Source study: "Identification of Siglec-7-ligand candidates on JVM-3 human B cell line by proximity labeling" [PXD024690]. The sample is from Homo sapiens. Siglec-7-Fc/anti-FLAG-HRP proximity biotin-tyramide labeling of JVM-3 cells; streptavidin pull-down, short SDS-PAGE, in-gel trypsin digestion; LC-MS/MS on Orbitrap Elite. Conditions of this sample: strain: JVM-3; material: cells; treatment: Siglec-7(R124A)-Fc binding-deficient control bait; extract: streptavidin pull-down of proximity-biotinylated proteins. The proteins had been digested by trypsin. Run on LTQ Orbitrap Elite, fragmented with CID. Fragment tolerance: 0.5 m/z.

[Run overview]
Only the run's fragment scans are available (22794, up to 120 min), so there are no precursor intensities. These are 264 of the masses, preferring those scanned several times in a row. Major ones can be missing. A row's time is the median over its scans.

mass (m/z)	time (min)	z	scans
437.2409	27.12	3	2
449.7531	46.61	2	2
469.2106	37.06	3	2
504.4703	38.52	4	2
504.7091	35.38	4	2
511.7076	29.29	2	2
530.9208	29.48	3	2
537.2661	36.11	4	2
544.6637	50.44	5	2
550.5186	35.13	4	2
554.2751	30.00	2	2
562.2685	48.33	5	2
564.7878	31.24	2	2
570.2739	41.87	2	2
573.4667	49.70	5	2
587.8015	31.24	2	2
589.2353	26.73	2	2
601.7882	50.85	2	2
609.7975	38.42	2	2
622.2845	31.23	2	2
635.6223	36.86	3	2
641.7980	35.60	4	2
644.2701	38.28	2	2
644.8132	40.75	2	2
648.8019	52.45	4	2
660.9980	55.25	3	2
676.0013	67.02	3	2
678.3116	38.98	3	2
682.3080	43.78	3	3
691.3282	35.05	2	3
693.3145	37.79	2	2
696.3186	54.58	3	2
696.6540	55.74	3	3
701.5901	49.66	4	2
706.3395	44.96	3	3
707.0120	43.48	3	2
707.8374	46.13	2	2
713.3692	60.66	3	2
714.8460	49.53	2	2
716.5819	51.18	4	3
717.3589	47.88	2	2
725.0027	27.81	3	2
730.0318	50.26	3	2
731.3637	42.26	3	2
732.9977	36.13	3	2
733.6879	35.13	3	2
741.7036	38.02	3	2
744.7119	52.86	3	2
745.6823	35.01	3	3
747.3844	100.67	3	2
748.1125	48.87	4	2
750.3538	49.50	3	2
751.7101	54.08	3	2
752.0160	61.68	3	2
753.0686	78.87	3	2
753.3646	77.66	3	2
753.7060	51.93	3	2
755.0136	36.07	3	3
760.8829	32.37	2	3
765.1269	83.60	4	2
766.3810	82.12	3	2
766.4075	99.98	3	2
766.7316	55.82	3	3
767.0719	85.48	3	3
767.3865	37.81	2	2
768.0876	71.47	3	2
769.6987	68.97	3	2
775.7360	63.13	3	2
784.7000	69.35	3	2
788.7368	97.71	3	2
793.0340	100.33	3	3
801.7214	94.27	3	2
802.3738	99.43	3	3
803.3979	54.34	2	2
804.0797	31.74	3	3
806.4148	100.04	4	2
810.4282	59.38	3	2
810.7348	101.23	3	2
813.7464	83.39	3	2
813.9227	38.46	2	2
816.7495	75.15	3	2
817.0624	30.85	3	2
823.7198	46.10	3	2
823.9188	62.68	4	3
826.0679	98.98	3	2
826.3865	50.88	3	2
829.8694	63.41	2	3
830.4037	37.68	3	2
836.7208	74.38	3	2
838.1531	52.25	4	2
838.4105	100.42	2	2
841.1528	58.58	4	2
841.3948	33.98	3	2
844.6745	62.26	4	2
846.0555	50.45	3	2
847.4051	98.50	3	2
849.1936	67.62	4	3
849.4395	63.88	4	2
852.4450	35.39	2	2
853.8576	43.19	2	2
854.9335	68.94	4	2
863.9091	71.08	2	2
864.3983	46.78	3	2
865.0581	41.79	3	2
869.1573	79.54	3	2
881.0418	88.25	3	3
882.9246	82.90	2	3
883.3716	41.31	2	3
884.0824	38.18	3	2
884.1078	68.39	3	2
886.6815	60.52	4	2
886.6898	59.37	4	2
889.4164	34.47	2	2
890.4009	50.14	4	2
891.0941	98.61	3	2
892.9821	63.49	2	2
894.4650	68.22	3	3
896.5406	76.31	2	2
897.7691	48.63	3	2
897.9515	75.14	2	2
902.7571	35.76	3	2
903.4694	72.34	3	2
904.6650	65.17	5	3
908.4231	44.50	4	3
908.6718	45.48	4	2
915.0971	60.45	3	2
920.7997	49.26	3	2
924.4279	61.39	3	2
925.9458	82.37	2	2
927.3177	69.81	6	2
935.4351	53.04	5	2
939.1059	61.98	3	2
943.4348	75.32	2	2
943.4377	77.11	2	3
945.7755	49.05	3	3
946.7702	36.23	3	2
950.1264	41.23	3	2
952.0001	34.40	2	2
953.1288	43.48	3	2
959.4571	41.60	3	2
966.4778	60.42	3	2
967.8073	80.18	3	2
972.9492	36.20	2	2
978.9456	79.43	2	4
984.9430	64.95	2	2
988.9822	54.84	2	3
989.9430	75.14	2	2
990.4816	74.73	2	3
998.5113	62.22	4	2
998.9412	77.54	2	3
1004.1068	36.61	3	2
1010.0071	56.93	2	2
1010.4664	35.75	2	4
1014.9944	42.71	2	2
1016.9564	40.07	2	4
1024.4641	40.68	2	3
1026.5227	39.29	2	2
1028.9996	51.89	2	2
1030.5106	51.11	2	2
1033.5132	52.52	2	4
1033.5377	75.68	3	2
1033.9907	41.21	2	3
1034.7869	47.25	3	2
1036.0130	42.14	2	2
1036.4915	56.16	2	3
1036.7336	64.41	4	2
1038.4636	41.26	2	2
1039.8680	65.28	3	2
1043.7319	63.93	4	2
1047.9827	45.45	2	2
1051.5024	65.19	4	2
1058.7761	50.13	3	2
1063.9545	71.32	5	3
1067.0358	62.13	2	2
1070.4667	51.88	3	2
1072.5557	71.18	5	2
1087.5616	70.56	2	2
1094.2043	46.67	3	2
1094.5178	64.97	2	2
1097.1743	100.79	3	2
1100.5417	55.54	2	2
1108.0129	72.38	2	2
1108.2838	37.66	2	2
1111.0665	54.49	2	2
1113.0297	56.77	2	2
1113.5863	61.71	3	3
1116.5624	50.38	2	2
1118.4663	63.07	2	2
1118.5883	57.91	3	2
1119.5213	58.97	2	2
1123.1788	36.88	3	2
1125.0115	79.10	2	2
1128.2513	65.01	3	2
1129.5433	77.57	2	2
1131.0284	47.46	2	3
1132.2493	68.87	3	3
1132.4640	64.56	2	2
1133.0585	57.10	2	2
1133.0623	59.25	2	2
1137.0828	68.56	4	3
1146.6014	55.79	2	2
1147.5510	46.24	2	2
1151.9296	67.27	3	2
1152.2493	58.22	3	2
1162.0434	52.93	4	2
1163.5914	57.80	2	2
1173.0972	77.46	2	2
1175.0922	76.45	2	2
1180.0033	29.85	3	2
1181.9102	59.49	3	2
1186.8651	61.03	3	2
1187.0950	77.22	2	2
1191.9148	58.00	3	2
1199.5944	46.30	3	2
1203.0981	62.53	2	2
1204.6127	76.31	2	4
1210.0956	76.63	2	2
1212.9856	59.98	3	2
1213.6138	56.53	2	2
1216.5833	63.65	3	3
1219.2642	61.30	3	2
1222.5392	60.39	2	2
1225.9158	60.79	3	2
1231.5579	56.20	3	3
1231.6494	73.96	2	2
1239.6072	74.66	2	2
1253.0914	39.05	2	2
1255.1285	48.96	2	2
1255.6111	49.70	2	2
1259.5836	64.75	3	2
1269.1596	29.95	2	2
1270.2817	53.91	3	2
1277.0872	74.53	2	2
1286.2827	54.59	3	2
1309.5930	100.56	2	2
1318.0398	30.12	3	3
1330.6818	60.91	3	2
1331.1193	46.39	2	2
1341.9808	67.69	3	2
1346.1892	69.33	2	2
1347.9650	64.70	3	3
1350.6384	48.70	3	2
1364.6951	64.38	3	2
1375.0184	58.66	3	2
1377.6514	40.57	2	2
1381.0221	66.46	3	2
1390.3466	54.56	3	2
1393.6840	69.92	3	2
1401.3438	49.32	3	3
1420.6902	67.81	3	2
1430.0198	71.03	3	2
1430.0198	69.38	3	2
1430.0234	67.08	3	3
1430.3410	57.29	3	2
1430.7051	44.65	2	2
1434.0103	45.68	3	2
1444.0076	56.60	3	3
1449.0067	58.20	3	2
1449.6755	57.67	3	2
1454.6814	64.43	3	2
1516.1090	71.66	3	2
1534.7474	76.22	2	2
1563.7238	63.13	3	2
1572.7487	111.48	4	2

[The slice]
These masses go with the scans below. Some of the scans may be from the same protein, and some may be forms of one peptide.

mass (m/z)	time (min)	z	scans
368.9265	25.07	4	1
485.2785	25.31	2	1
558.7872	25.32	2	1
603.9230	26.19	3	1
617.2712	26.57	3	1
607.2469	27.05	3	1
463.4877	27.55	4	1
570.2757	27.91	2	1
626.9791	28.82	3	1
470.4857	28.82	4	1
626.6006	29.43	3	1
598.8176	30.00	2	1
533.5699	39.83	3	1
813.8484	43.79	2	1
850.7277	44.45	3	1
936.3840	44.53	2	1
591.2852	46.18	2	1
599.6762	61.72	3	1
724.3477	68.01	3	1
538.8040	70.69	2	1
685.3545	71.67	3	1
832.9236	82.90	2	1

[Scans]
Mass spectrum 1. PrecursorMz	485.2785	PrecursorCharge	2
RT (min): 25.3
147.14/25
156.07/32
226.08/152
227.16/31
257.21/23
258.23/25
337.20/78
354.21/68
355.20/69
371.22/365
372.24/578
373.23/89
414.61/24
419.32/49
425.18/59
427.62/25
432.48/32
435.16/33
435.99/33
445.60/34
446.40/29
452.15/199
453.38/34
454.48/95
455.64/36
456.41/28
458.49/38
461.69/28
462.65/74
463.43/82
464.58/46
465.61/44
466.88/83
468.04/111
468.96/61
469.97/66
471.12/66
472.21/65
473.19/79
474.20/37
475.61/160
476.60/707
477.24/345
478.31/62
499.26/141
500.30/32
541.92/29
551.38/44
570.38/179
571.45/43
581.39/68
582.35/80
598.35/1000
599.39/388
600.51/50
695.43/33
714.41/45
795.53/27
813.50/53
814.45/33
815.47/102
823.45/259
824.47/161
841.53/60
Potential peptides: {"RVDQVPQK": "secure"}
Ions assigned: {"147.14": "y1", "372.24": "y3", "599.39": "y5", "714.41": "y6", "813.50": "y7", "371.22": "b3", "499.26": "b4", "598.35": "b5", "695.43": "b6", "823.45": "b7", "257.21": "y2-18", "258.23": "y2-17", "355.20": "y3-17", "582.35": "y5-17", "570.38": "a5", "476.60": "precursor-18^2+", "477.24": "precursor-17^2+", "373.23": "y3 13C", "500.30": "b4 13C", "600.51": "y5 13C", "814.45": "y7 13C", "824.47": "b7 13C"}

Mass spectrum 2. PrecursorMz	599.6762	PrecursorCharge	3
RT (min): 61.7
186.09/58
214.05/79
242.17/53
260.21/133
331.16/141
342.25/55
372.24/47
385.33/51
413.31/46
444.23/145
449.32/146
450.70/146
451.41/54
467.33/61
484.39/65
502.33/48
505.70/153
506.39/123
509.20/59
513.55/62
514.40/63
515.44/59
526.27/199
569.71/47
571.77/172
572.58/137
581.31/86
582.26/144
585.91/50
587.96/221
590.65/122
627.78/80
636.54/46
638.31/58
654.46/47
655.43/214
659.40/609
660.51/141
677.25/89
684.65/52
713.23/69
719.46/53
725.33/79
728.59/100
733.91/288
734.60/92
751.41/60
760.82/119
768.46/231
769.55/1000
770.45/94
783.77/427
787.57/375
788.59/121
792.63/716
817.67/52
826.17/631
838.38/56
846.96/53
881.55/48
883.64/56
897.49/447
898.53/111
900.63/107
Potential peptides: {"NVQALEIELQSQLALK": "secure"}
Ions assigned: {"260.21": "y2", "331.16": "y3", "444.23": "y4", "659.40": "y6", "787.57": "y7", "900.63": "y8", "450.70": "y8^2+", "571.77": "y10^2+", "636.54": "y11^2+", "728.59": "y13^2+", "792.63": "y14^2+", "214.05": "b2", "342.25": "b3", "413.31": "b4", "526.27": "b5", "655.43": "b6", "768.46": "b7", "897.49": "b8", "449.32": "b8^2+", "505.70": "b9^2+", "677.25": "b12^2+", "733.91": "b13^2+", "769.55": "b14^2+", "826.17": "b15^2+", "242.17": "y2-18", "638.31": "b6-17", "751.41": "b7-17", "186.09": "a2", "660.51": "y6 13C", "788.59": "y7 13C", "898.53": "b8 13C"}

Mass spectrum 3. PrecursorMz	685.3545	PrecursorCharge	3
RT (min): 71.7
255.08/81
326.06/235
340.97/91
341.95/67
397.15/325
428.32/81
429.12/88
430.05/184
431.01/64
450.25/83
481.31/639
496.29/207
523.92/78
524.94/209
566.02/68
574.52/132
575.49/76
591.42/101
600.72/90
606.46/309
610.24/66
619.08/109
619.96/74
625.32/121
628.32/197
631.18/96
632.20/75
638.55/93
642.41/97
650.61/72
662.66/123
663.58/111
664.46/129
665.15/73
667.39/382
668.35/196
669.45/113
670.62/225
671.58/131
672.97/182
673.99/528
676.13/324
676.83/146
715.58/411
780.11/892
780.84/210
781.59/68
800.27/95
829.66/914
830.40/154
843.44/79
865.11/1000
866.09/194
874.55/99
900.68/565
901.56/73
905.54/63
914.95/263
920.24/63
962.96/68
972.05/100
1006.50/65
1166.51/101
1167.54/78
Potential peptides: {"(fo)-LLAAVEAFYSPPSHDRPR": "probable"}
Ions assigned: {"428.32": "y3", "481.31": "y8^2+", "524.94": "y9^2+", "606.46": "y10^2+", "715.58": "y12^2+", "780.11": "y13^2+", "829.66": "y14^2+", "865.11": "y15^2+", "900.68": "y16^2+", "600.72": "y16^3+", "638.55": "y17^3+", "255.08": "b2", "326.06": "b3", "397.15": "b4", "496.29": "b5", "625.32": "b6", "843.44": "b8", "1006.50": "b9"}

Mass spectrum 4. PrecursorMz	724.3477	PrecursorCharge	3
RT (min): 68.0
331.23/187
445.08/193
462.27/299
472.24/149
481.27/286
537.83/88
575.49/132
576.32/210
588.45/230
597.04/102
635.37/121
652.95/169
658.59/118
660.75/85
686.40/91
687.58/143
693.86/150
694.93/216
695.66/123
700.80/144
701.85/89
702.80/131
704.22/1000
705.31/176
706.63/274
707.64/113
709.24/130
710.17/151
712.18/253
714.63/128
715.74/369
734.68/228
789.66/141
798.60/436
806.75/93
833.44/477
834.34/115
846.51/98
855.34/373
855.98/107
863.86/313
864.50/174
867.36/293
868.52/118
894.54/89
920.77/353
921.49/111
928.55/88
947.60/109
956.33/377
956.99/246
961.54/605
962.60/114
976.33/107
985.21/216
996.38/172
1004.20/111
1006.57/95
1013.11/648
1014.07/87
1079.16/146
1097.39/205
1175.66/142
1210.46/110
Potential peptides: {"SDLEMQYETLQEELMALK": "secure"}
Ions assigned: {"331.23": "y3", "462.27": "y4", "575.49": "y5", "833.44": "y7", "961.54": "y8", "481.27": "y8^2+", "537.83": "y9^2+", "1175.66": "y10", "588.45": "y10^2+", "652.95": "y11^2+", "798.60": "y13^2+", "863.86": "y14^2+", "928.55": "y15^2+", "985.21": "y16^2+", "445.08": "b4", "576.32": "b5", "867.36": "b7", "996.38": "b8", "1097.39": "b9", "1210.46": "b10", "855.34": "b14^2+", "920.77": "b15^2+", "956.33": "b16^2+", "1013.11": "b17^2+", "846.51": "b14-18^2+", "947.60": "b16-18^2+", "686.40": "y6-18 or b6-18", "704.22": "b6 or y6", "734.68": "y12^2+ or b12^2+", "834.34": "y7 13C", "868.52": "b7 13C", "962.60": "y8 13C"}

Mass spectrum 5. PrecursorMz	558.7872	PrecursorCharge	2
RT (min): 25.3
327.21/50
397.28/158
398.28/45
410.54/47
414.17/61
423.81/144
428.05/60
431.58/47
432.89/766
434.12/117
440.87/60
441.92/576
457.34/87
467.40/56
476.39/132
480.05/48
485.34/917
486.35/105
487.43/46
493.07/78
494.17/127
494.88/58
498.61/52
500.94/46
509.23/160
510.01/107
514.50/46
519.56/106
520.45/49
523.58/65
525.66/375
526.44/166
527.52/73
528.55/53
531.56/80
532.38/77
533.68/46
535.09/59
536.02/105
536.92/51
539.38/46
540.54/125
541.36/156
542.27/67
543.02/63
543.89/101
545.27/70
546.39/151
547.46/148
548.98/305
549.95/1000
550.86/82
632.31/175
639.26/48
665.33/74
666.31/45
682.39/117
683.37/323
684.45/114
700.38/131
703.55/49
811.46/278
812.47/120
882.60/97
Potential peptides: {"(fo)-RTQAPTKASE": "uncertain", "RT(fo)QAPTKASE": "outside chance"}
Same sequence; the site is what is uncertain.
Ions assigned for the first candidate: {"632.31": "y6", "414.17": "b3", "485.34": "b4", "683.37": "b6", "811.46": "b7", "882.60": "b8", "441.92": "b8^2+", "397.28": "b3-17", "665.33": "b6-18", "457.34": "a4", "549.95": "precursor-18^2+", "398.28": "b3-17 13C", "486.35": "b4 13C", "684.45": "b6 13C", "812.47": "b7 13C"}

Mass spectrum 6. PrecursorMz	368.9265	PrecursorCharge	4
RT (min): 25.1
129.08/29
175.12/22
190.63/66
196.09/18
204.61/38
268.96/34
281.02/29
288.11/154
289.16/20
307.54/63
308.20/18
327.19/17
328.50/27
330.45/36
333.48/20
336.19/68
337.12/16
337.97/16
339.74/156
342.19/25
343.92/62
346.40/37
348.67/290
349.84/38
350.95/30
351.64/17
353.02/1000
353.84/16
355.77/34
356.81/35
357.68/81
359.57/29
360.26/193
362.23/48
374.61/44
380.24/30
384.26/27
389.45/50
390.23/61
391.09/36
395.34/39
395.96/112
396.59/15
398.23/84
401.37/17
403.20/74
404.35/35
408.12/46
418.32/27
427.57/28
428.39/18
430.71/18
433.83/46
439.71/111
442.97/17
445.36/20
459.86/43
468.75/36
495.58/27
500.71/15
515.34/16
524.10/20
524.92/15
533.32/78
Potential peptides: {"(fo)-KNHEEEM(ox)KDLR": "favoured", "K(fo)NHEEEM(ox)KDLR": "outside chance"}
Same sequence; the site is what is uncertain.
Ions assigned for the first candidate: {"175.12": "y1", "288.11": "y2", "403.20": "y3", "339.74": "y5^2+", "439.71": "y10^3+", "408.12": "b3", "398.23": "b6^2+", "357.68": "b8^3+"}

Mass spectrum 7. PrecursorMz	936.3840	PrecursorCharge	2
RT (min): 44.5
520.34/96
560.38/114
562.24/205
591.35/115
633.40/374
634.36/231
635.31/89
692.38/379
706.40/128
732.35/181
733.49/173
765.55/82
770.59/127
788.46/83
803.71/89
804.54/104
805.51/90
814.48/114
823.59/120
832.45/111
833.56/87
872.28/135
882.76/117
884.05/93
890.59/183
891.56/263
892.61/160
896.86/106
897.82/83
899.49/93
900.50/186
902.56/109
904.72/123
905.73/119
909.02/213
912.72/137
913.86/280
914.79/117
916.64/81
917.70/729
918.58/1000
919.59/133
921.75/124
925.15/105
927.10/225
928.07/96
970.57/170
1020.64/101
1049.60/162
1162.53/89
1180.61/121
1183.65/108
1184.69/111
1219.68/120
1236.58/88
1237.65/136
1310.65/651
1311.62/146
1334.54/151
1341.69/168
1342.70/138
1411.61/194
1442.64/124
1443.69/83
Potential peptides: {"(fo)-ESSETPDQFMTADETR": "favoured", "ES(fo)SETPDQFMTADETR": "outside chance"}
Same sequence; the site is what is uncertain.
Ions assigned for the first candidate: {"520.34": "y4", "591.35": "y5", "692.38": "y6", "970.57": "y8", "1310.65": "y11", "1411.61": "y12", "706.40": "y12^2+", "814.48": "y14^2+", "562.24": "b5", "1049.60": "b9", "1180.61": "b10", "1162.53": "b10-18", "1334.54": "b12-18", "1311.62": "y11 13C"}

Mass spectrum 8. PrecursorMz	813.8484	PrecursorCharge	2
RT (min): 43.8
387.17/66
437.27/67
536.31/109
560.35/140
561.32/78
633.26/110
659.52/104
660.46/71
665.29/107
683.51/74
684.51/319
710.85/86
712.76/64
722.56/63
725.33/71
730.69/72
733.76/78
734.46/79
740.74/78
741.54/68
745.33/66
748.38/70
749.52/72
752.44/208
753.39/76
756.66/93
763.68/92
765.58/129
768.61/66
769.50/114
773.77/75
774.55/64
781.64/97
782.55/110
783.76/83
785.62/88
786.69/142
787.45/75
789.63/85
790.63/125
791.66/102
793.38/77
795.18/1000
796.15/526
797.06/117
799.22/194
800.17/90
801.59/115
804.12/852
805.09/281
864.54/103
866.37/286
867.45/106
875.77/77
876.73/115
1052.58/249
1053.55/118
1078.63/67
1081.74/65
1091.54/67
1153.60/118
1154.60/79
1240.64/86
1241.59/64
Potential peptides: {"(fo)-KDDSTWNSEVMMR": "uncertain", "KDDS(fo)TWNSEVMMR": "outside chance"}
Same sequence; the site is what is uncertain.
Ions assigned for the first candidate: {"437.27": "y3", "536.31": "y4", "665.29": "y5", "752.44": "y6", "866.37": "y7", "1052.58": "y8", "1153.60": "y9", "1240.64": "y10", "387.17": "b3", "1091.54": "b9", "734.46": "y6-18", "753.39": "y6 13C", "867.45": "y7 13C", "1053.55": "y8 13C", "1154.60": "y9 13C", "1241.59": "y10 13C"}

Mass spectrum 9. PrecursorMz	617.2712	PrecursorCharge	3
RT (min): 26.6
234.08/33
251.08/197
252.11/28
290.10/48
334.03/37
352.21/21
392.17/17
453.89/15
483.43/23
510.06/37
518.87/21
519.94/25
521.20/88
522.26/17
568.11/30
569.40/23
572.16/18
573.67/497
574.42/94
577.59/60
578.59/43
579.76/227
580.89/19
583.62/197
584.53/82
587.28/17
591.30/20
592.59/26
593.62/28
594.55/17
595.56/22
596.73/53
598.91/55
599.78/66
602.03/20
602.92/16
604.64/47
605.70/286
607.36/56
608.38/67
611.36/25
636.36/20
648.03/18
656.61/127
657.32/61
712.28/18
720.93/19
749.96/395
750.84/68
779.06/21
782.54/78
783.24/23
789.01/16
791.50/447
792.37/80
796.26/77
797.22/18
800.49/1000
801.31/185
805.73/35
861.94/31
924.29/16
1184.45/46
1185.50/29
Potential peptides: {"IHTGEKPYQC(cam)DEC(cam)GR": "secure"}
Ions assigned: {"521.20": "y4", "636.36": "y5", "796.26": "y6", "924.29": "y7", "1184.45": "y9", "749.96": "y12^2+", "800.49": "y13^2+", "579.76": "y14^3+", "251.08": "b2", "352.21": "b3", "583.62": "y9-18^2+", "791.50": "y13-18^2+", "573.67": "y14-18^3+", "656.61": "y10^2+ or b11-18^2+", "611.36": "precursor-18^3+", "522.26": "y4 13C", "797.22": "y6 13C", "1185.50": "y9 13C"}

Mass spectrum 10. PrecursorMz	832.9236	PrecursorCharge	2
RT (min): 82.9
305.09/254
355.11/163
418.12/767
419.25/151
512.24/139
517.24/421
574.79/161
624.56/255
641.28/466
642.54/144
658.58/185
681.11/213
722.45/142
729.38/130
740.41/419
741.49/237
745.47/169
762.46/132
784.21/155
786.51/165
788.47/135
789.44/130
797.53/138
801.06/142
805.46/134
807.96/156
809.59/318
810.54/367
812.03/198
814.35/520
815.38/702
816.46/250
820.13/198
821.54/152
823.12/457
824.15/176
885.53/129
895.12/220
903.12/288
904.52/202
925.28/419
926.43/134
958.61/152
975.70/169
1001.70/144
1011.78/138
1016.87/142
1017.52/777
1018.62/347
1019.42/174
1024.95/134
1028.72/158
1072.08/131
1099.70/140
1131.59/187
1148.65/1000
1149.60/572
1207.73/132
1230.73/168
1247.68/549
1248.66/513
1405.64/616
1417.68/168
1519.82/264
Potential peptides: {"(fo)-IYIVMNYVEHDLK": "probable"}
Ions assigned: {"512.24": "y4", "641.28": "y5", "740.41": "y6", "1017.52": "y8", "1148.65": "y9", "574.79": "y9^2+", "1247.68": "y10", "624.56": "y10^2+", "681.11": "y11^2+", "305.09": "b2", "418.12": "b3", "517.24": "b4", "925.28": "b7", "1405.64": "b11", "762.46": "b6 or y12^2+", "419.25": "b3 13C", "741.49": "y6 13C", "926.43": "b7 13C", "1018.62": "y8 13C", "1149.60": "y9 13C", "1248.66": "y10 13C"}

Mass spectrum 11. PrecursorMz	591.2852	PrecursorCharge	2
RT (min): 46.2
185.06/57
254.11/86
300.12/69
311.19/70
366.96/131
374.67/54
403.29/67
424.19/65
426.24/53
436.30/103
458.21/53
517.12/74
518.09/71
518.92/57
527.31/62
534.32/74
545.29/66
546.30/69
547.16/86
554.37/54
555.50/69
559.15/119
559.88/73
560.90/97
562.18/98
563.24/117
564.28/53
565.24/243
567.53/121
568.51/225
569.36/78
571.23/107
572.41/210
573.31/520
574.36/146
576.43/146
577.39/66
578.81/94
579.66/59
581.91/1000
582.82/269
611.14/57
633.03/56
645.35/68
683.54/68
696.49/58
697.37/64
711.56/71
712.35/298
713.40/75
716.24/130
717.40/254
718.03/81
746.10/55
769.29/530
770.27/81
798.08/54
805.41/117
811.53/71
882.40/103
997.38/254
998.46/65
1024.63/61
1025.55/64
Potential peptides: {"ALS(fo)IGFETC(cam)R": "probable"}
Ions assigned: {"436.30": "y3", "565.24": "y4", "712.35": "y5", "769.29": "y6", "882.40": "y7", "997.38": "y8", "185.06": "b2", "300.12": "b3", "581.91": "precursor-18^2+", "713.40": "y5 13C", "770.27": "y6 13C", "998.46": "y8 13C"}

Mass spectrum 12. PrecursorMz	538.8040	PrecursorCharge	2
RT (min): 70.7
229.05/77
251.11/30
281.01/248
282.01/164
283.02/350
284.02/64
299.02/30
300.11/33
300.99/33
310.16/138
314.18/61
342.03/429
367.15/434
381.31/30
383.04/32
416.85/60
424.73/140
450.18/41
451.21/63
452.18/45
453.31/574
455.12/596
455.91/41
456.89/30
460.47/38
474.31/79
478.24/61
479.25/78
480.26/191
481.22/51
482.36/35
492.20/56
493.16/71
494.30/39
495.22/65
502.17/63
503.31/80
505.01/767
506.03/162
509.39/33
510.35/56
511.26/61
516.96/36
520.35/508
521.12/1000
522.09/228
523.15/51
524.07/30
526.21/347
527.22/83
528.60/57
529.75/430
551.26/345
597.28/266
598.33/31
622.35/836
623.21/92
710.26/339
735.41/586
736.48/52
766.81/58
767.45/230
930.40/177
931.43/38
Potential peptides: {"(fo)-EALLAALGYK": "probable"}
Ions assigned: {"310.16": "y2", "367.15": "y3", "480.26": "y4", "551.26": "y5", "622.35": "y6", "735.41": "y7", "424.73": "y8^2+", "229.05": "b2", "342.03": "b3", "455.12": "b4", "526.21": "b5", "597.28": "b6", "710.26": "b7", "767.45": "b8", "930.40": "b9", "314.18": "a3", "529.75": "precursor-18^2+", "481.22": "y4 13C", "527.22": "b5 13C", "598.33": "b6 13C", "623.21": "y6 13C", "736.48": "y7 13C", "931.43": "b9 13C"}

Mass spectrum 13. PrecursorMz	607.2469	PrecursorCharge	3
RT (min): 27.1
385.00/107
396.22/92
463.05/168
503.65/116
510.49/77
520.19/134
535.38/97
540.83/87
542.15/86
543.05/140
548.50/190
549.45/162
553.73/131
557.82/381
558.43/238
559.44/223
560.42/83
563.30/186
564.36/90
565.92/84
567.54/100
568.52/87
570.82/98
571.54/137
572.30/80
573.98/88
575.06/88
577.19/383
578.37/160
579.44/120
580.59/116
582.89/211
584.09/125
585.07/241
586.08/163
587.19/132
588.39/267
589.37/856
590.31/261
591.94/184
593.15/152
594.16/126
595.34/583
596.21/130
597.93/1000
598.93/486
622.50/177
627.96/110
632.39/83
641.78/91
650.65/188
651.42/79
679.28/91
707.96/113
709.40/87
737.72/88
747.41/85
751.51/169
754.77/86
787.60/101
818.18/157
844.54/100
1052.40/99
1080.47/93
Potential peptides: no peptide assigned

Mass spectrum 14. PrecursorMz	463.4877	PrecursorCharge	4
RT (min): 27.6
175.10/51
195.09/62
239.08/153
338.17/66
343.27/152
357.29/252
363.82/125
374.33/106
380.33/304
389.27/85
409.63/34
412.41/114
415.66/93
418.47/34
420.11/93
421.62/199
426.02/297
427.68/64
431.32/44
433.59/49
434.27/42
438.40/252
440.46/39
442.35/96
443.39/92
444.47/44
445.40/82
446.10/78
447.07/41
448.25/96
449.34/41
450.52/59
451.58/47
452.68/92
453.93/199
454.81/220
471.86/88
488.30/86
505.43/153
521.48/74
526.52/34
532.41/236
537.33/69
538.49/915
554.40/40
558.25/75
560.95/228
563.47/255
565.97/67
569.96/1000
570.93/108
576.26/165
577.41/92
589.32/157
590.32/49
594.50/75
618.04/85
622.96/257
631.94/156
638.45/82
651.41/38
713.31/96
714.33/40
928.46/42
Potential peptides: {"THVTHHPLSDHEATLR": "favoured", "THVTHHPISDHEATLR": "outside chance"}
The I/L forms fit the peaks equally well.
Ions assigned for the first candidate: {"175.10": "y1", "389.27": "y3", "195.09": "y3^2+", "589.32": "y5", "363.82": "y6^2+", "928.46": "y8", "521.48": "y9^2+", "569.96": "y10^2+", "380.33": "y10^3+", "638.45": "y11^2+", "426.02": "y11^3+", "471.86": "y12^3+", "538.49": "y14^3+", "239.08": "b2", "338.17": "b3", "576.26": "b5", "713.31": "b6", "357.29": "b6^2+", "563.47": "b10^2+", "631.94": "b11^2+", "442.35": "y4-18", "560.95": "y10-18^2+", "558.25": "b5-18", "622.96": "b11-18^2+", "421.62": "b11^3+ or y7^2+", "590.32": "y5 13C", "714.33": "b6 13C"}

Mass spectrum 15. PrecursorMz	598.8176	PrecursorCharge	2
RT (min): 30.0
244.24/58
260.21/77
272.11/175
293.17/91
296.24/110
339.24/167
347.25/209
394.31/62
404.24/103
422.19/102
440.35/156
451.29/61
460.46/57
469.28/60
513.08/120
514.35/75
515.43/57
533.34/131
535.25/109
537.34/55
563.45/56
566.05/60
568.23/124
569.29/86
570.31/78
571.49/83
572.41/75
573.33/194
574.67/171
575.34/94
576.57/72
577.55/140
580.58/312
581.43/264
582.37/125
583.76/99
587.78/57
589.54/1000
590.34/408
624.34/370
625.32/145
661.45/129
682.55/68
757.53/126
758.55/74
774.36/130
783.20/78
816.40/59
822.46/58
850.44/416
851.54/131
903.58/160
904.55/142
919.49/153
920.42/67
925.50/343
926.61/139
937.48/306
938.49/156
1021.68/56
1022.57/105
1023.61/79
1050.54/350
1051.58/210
Potential peptides: {"(fo)-SRPAPSPESIK": "uncertain", "S(fo)RPAPSPESIK": "outside chance"}
Same sequence; the site is what is uncertain.
Ions assigned for the first candidate: {"260.21": "y2", "347.25": "y3", "573.33": "y5", "757.53": "y7", "925.50": "y9", "272.11": "b2", "440.35": "b4", "537.34": "b5", "624.34": "b6", "850.44": "b8", "937.48": "b9", "469.28": "b9^2+", "1050.54": "b10", "422.19": "b4-18", "919.49": "b9-18", "244.24": "a2", "822.46": "a8", "1022.57": "a10", "589.54": "precursor-18^2+", "625.32": "b6 13C", "758.55": "y7 13C", "851.54": "b8 13C", "926.61": "y9 13C", "938.49": "b9 13C", "1051.58": "b10 13C"}

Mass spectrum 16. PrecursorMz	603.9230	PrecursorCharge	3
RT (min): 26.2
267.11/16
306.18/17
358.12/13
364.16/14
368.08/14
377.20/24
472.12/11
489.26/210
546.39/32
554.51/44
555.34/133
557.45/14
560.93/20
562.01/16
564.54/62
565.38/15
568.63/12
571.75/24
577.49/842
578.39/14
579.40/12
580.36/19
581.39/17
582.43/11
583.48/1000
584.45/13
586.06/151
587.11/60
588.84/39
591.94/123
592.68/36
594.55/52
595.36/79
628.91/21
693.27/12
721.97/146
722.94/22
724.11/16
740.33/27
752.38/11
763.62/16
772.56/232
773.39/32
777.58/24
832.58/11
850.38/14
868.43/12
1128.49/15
Potential peptides: {"(fo)-THTGEKPYQC(cam)SEC(cam)GK": "favoured", "T(fo)HTGEKPYQC(cam)SEC(cam)GK": "outside chance"}
Same sequence; the site is what is uncertain.
Ions assigned for the first candidate: {"740.33": "y6", "628.91": "y10^2+", "721.97": "y12^2+", "772.56": "y13^2+", "554.51": "b5", "555.34": "b14^3+ or y14-18^3+"}

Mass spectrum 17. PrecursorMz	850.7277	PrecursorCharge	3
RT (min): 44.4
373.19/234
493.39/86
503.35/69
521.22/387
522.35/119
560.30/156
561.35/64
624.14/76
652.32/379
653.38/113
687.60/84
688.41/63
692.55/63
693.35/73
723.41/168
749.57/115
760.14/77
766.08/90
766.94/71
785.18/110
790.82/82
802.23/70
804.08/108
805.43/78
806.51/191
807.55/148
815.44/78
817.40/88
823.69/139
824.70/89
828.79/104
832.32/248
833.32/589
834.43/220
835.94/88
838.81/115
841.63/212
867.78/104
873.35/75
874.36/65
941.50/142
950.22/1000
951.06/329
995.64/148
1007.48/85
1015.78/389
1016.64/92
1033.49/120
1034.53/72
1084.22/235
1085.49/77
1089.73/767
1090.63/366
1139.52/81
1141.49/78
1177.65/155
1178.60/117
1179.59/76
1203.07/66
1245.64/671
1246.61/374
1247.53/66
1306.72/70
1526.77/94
Potential peptides: {"(fo)-ILEHMPVSNQKPDTDEAEDPEK": "uncertain"}
Ions assigned: {"373.19": "y3", "817.40": "y7", "1033.49": "y9", "1245.64": "y11", "687.60": "y12^2+", "950.22": "y17^2+", "1015.78": "y18^2+", "1084.22": "y19^2+", "723.41": "y19^3+", "766.08": "y20^3+", "804.08": "y21^3+", "521.22": "b4", "652.32": "b5", "1177.65": "b10", "867.78": "b15^2+", "1089.73": "b19^2+", "1139.52": "y20-18^2+", "503.35": "b4-18", "522.35": "b4 13C", "1034.53": "y9 13C", "1178.60": "b10 13C", "1246.61": "y11 13C"}

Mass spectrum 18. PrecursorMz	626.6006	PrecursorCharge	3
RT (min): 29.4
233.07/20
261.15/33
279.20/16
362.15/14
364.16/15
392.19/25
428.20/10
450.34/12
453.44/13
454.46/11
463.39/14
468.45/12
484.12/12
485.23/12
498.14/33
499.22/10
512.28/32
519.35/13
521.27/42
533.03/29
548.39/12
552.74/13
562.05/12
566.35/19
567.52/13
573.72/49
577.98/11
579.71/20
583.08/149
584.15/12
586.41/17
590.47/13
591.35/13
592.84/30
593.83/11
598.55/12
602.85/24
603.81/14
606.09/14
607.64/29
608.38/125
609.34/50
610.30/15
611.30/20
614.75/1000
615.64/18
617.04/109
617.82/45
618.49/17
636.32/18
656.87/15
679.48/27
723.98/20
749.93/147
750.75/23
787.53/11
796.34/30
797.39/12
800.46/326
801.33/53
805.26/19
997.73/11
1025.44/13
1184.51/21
Relative to scan 9, the neutral mass is about 27.99 Da heavier. The peaks in common include scan 9's y4, y6, y9, y12^2+, y13^2+ and y14^3+.
Potential peptides: {"(fo)-IHTGEKPYQC(cam)DEC(cam)GR": "probable"}
Ions assigned: {"392.19": "y3", "521.27": "y4", "796.34": "y6", "1184.51": "y9", "592.84": "y9^2+", "749.93": "y12^2+", "800.46": "y13^2+", "579.71": "y14^3+", "679.48": "b11^2+", "533.03": "b9-18^2+", "797.39": "y6 13C"}

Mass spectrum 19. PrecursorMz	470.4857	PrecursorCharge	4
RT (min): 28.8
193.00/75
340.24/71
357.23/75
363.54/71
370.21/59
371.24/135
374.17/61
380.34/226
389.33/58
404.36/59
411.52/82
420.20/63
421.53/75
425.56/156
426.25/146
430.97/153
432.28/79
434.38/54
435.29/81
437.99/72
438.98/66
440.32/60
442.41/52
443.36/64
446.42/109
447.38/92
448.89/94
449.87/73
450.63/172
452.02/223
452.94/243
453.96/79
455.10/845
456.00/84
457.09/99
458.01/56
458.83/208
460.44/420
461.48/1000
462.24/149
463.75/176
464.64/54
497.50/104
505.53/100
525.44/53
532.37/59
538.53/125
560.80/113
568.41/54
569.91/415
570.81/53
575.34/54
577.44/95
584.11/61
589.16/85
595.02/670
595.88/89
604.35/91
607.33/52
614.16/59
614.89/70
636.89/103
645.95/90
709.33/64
Potential peptides: {"(fo)-THVTHHPISDHEATLR": "outside chance", "(fo)-THVTHHPLSDHEATLR": "outside chance", "THVT(fo)HHPISDHEATLR": "outside chance", "T(fo)HVTHHPISDHEATLR": "outside chance"}
Ions assigned for the first candidate: {"389.33": "y3", "460.44": "y4", "589.16": "y5", "569.91": "y10^2+", "505.53": "y13^3+", "538.53": "y14^3+", "604.35": "b5", "577.44": "b10^2+", "645.95": "b11^2+", "636.89": "b11-18^2+", "371.24": "b6^2+ or y3-18"}

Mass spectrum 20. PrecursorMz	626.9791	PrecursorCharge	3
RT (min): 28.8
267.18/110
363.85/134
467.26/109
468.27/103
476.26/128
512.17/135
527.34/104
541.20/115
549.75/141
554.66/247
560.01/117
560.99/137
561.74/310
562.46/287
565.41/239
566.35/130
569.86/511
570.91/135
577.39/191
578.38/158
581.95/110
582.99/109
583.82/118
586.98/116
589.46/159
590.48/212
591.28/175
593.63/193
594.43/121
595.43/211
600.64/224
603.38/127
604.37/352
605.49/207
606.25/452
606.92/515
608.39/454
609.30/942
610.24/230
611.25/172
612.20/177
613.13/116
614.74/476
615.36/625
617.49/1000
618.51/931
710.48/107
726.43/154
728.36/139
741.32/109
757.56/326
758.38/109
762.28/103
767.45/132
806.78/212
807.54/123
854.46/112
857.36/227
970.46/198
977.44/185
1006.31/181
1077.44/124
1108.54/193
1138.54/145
Potential peptides: {"(fo)-THVTHHPISDHEATLR": "uncertain", "(fo)-THVTHHPLSDHEATLR": "uncertain"}
The I/L forms fit the peaks equally well.
Ions assigned for the first candidate: {"589.46": "y5", "726.43": "y6", "363.85": "y6^2+", "1138.54": "y10", "569.86": "y10^2+", "757.56": "y13^2+", "806.78": "y14^2+", "267.18": "b2", "467.26": "b4", "604.37": "b5", "741.32": "b6", "476.26": "b8^2+", "577.39": "b10^2+", "710.48": "b12^2+"}

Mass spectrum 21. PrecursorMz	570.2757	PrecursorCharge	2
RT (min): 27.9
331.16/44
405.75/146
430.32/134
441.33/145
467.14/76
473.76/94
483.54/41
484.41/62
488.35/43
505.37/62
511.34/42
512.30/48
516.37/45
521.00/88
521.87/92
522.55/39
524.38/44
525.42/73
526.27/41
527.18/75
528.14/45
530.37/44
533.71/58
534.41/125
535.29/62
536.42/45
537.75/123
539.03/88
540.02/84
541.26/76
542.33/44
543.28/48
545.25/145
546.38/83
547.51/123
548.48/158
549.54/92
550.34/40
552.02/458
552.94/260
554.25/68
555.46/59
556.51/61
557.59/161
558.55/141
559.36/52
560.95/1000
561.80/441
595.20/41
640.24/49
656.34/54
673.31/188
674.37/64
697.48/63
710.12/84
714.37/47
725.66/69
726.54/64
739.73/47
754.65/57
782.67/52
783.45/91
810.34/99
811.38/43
Potential peptides: {"(fo)-TEAHQDVVGR": "favoured", "T(fo)EAHQDVVGR": "outside chance"}
Same sequence; the site is what is uncertain.
Ions assigned for the first candidate: {"331.16": "y3", "430.32": "y4", "545.25": "y5", "673.31": "y6", "810.34": "y7", "405.75": "y7^2+", "441.33": "y8^2+", "467.14": "b4", "595.20": "b5", "710.12": "b6", "560.95": "precursor-18^2+", "674.37": "y6 13C", "811.38": "y7 13C"}

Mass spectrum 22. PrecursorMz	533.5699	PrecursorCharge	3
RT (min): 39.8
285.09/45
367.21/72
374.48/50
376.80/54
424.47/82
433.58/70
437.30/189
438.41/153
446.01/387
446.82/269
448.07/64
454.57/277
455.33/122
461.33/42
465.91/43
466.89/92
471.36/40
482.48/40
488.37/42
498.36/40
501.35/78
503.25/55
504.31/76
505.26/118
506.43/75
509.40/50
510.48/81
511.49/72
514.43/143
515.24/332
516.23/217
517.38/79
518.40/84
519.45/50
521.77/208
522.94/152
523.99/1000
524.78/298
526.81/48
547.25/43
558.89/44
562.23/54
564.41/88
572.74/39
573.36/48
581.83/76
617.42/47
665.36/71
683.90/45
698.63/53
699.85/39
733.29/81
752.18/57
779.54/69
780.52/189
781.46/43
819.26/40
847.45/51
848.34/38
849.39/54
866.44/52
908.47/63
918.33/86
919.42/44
Potential peptides: {"KDDSTWNSEVMMR": "probable"}
Ions assigned: {"437.30": "y3", "665.36": "y5", "752.18": "y6", "376.80": "y6^2+", "866.44": "y7", "526.81": "y8^2+", "446.01": "b4", "547.25": "b5", "733.29": "b6", "847.45": "b7", "424.47": "b7^2+"}

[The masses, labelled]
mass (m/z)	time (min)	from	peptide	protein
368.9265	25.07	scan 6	(fo)-KNHEEEM(ox)KDLR (uncertain)	KRT10 (or a close relative), a contaminant, if the peptide is right
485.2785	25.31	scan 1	RVDQVPQK	SP110
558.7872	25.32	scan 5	(fo)-RTQAPTKASE (uncertain)	RPL29, if the peptide is right
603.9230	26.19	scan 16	(fo)-THTGEKPYQC(cam)SEC(cam)GK (site uncertain)	ZNF22 (or a close relative)
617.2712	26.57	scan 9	IHTGEKPYQC(cam)DEC(cam)GR	ZNF22
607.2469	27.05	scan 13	not assigned	-
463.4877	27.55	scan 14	THVTHHPLSDHEATLR (I or L uncertain)	HLA-B (or a close relative)
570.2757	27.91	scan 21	(fo)-TEAHQDVVGR (site uncertain)	NAT10
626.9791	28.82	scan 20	(fo)-THVTHHPISDHEATLR (I or L uncertain)	HLA-B (or a close relative)
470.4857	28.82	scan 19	(fo)-THVTHHPISDHEATLR (only a guess)	HLA-B (or a close relative), if the peptide is right
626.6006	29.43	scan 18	(fo)-IHTGEKPYQC(cam)DEC(cam)GR	ZNF22
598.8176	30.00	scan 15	(fo)-SRPAPSPESIK (site uncertain)	DDX54
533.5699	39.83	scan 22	KDDSTWNSEVMMR	SP110
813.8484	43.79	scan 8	(fo)-KDDSTWNSEVMMR (uncertain)	SP110, if the peptide is right
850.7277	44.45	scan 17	(fo)-ILEHMPVSNQKPDTDEAEDPEK (only a guess)	DDX23, if the peptide is right
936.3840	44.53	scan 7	(fo)-ESSETPDQFMTADETR (site uncertain)	CD44
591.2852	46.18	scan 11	ALS(fo)IGFETC(cam)R	CD44
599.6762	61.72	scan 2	NVQALEIELQSQLALK	KRT10 (or a close relative), a contaminant
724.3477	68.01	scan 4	SDLEMQYETLQEELMALK	KRT9 (or a close relative), a contaminant
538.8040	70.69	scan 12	(fo)-EALLAALGYK	MMTAG2
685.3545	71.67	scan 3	(fo)-LLAAVEAFYSPPSHDRPR	CHERP
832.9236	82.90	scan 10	(fo)-IYIVMNYVEHDLK	CDK11A (or a close relative)

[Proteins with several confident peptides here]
- Scans 1 and 22: 2 peptides of Sp110 nuclear body protein (SP110, Q9HB58). These scans cover residues 314-321 and 399-411 of its 689 residues. Scan 8 may belong here too.
- Scans 7 and 11: 2 peptides of CD44 antigen (CD44, P16070). These scans cover residues 69-78 and 716-731 of its 742 residues.
- Scans 9, 16 and 18: 2 peptides of Zinc finger protein 22 (ZNF22, P17026). These scans cover residues 132-146 and 160-174 of its 224 residues. 1 of the peptides could also come from a close relative.
- Scans 14 and 20: 2 peptides of HLA class I histocompatibility antigen, B alpha chain (HLA-B, P01889). These scans cover residues 211-226 of its 362 residues. Each could also come from a close relative. Scan 19 may belong here too.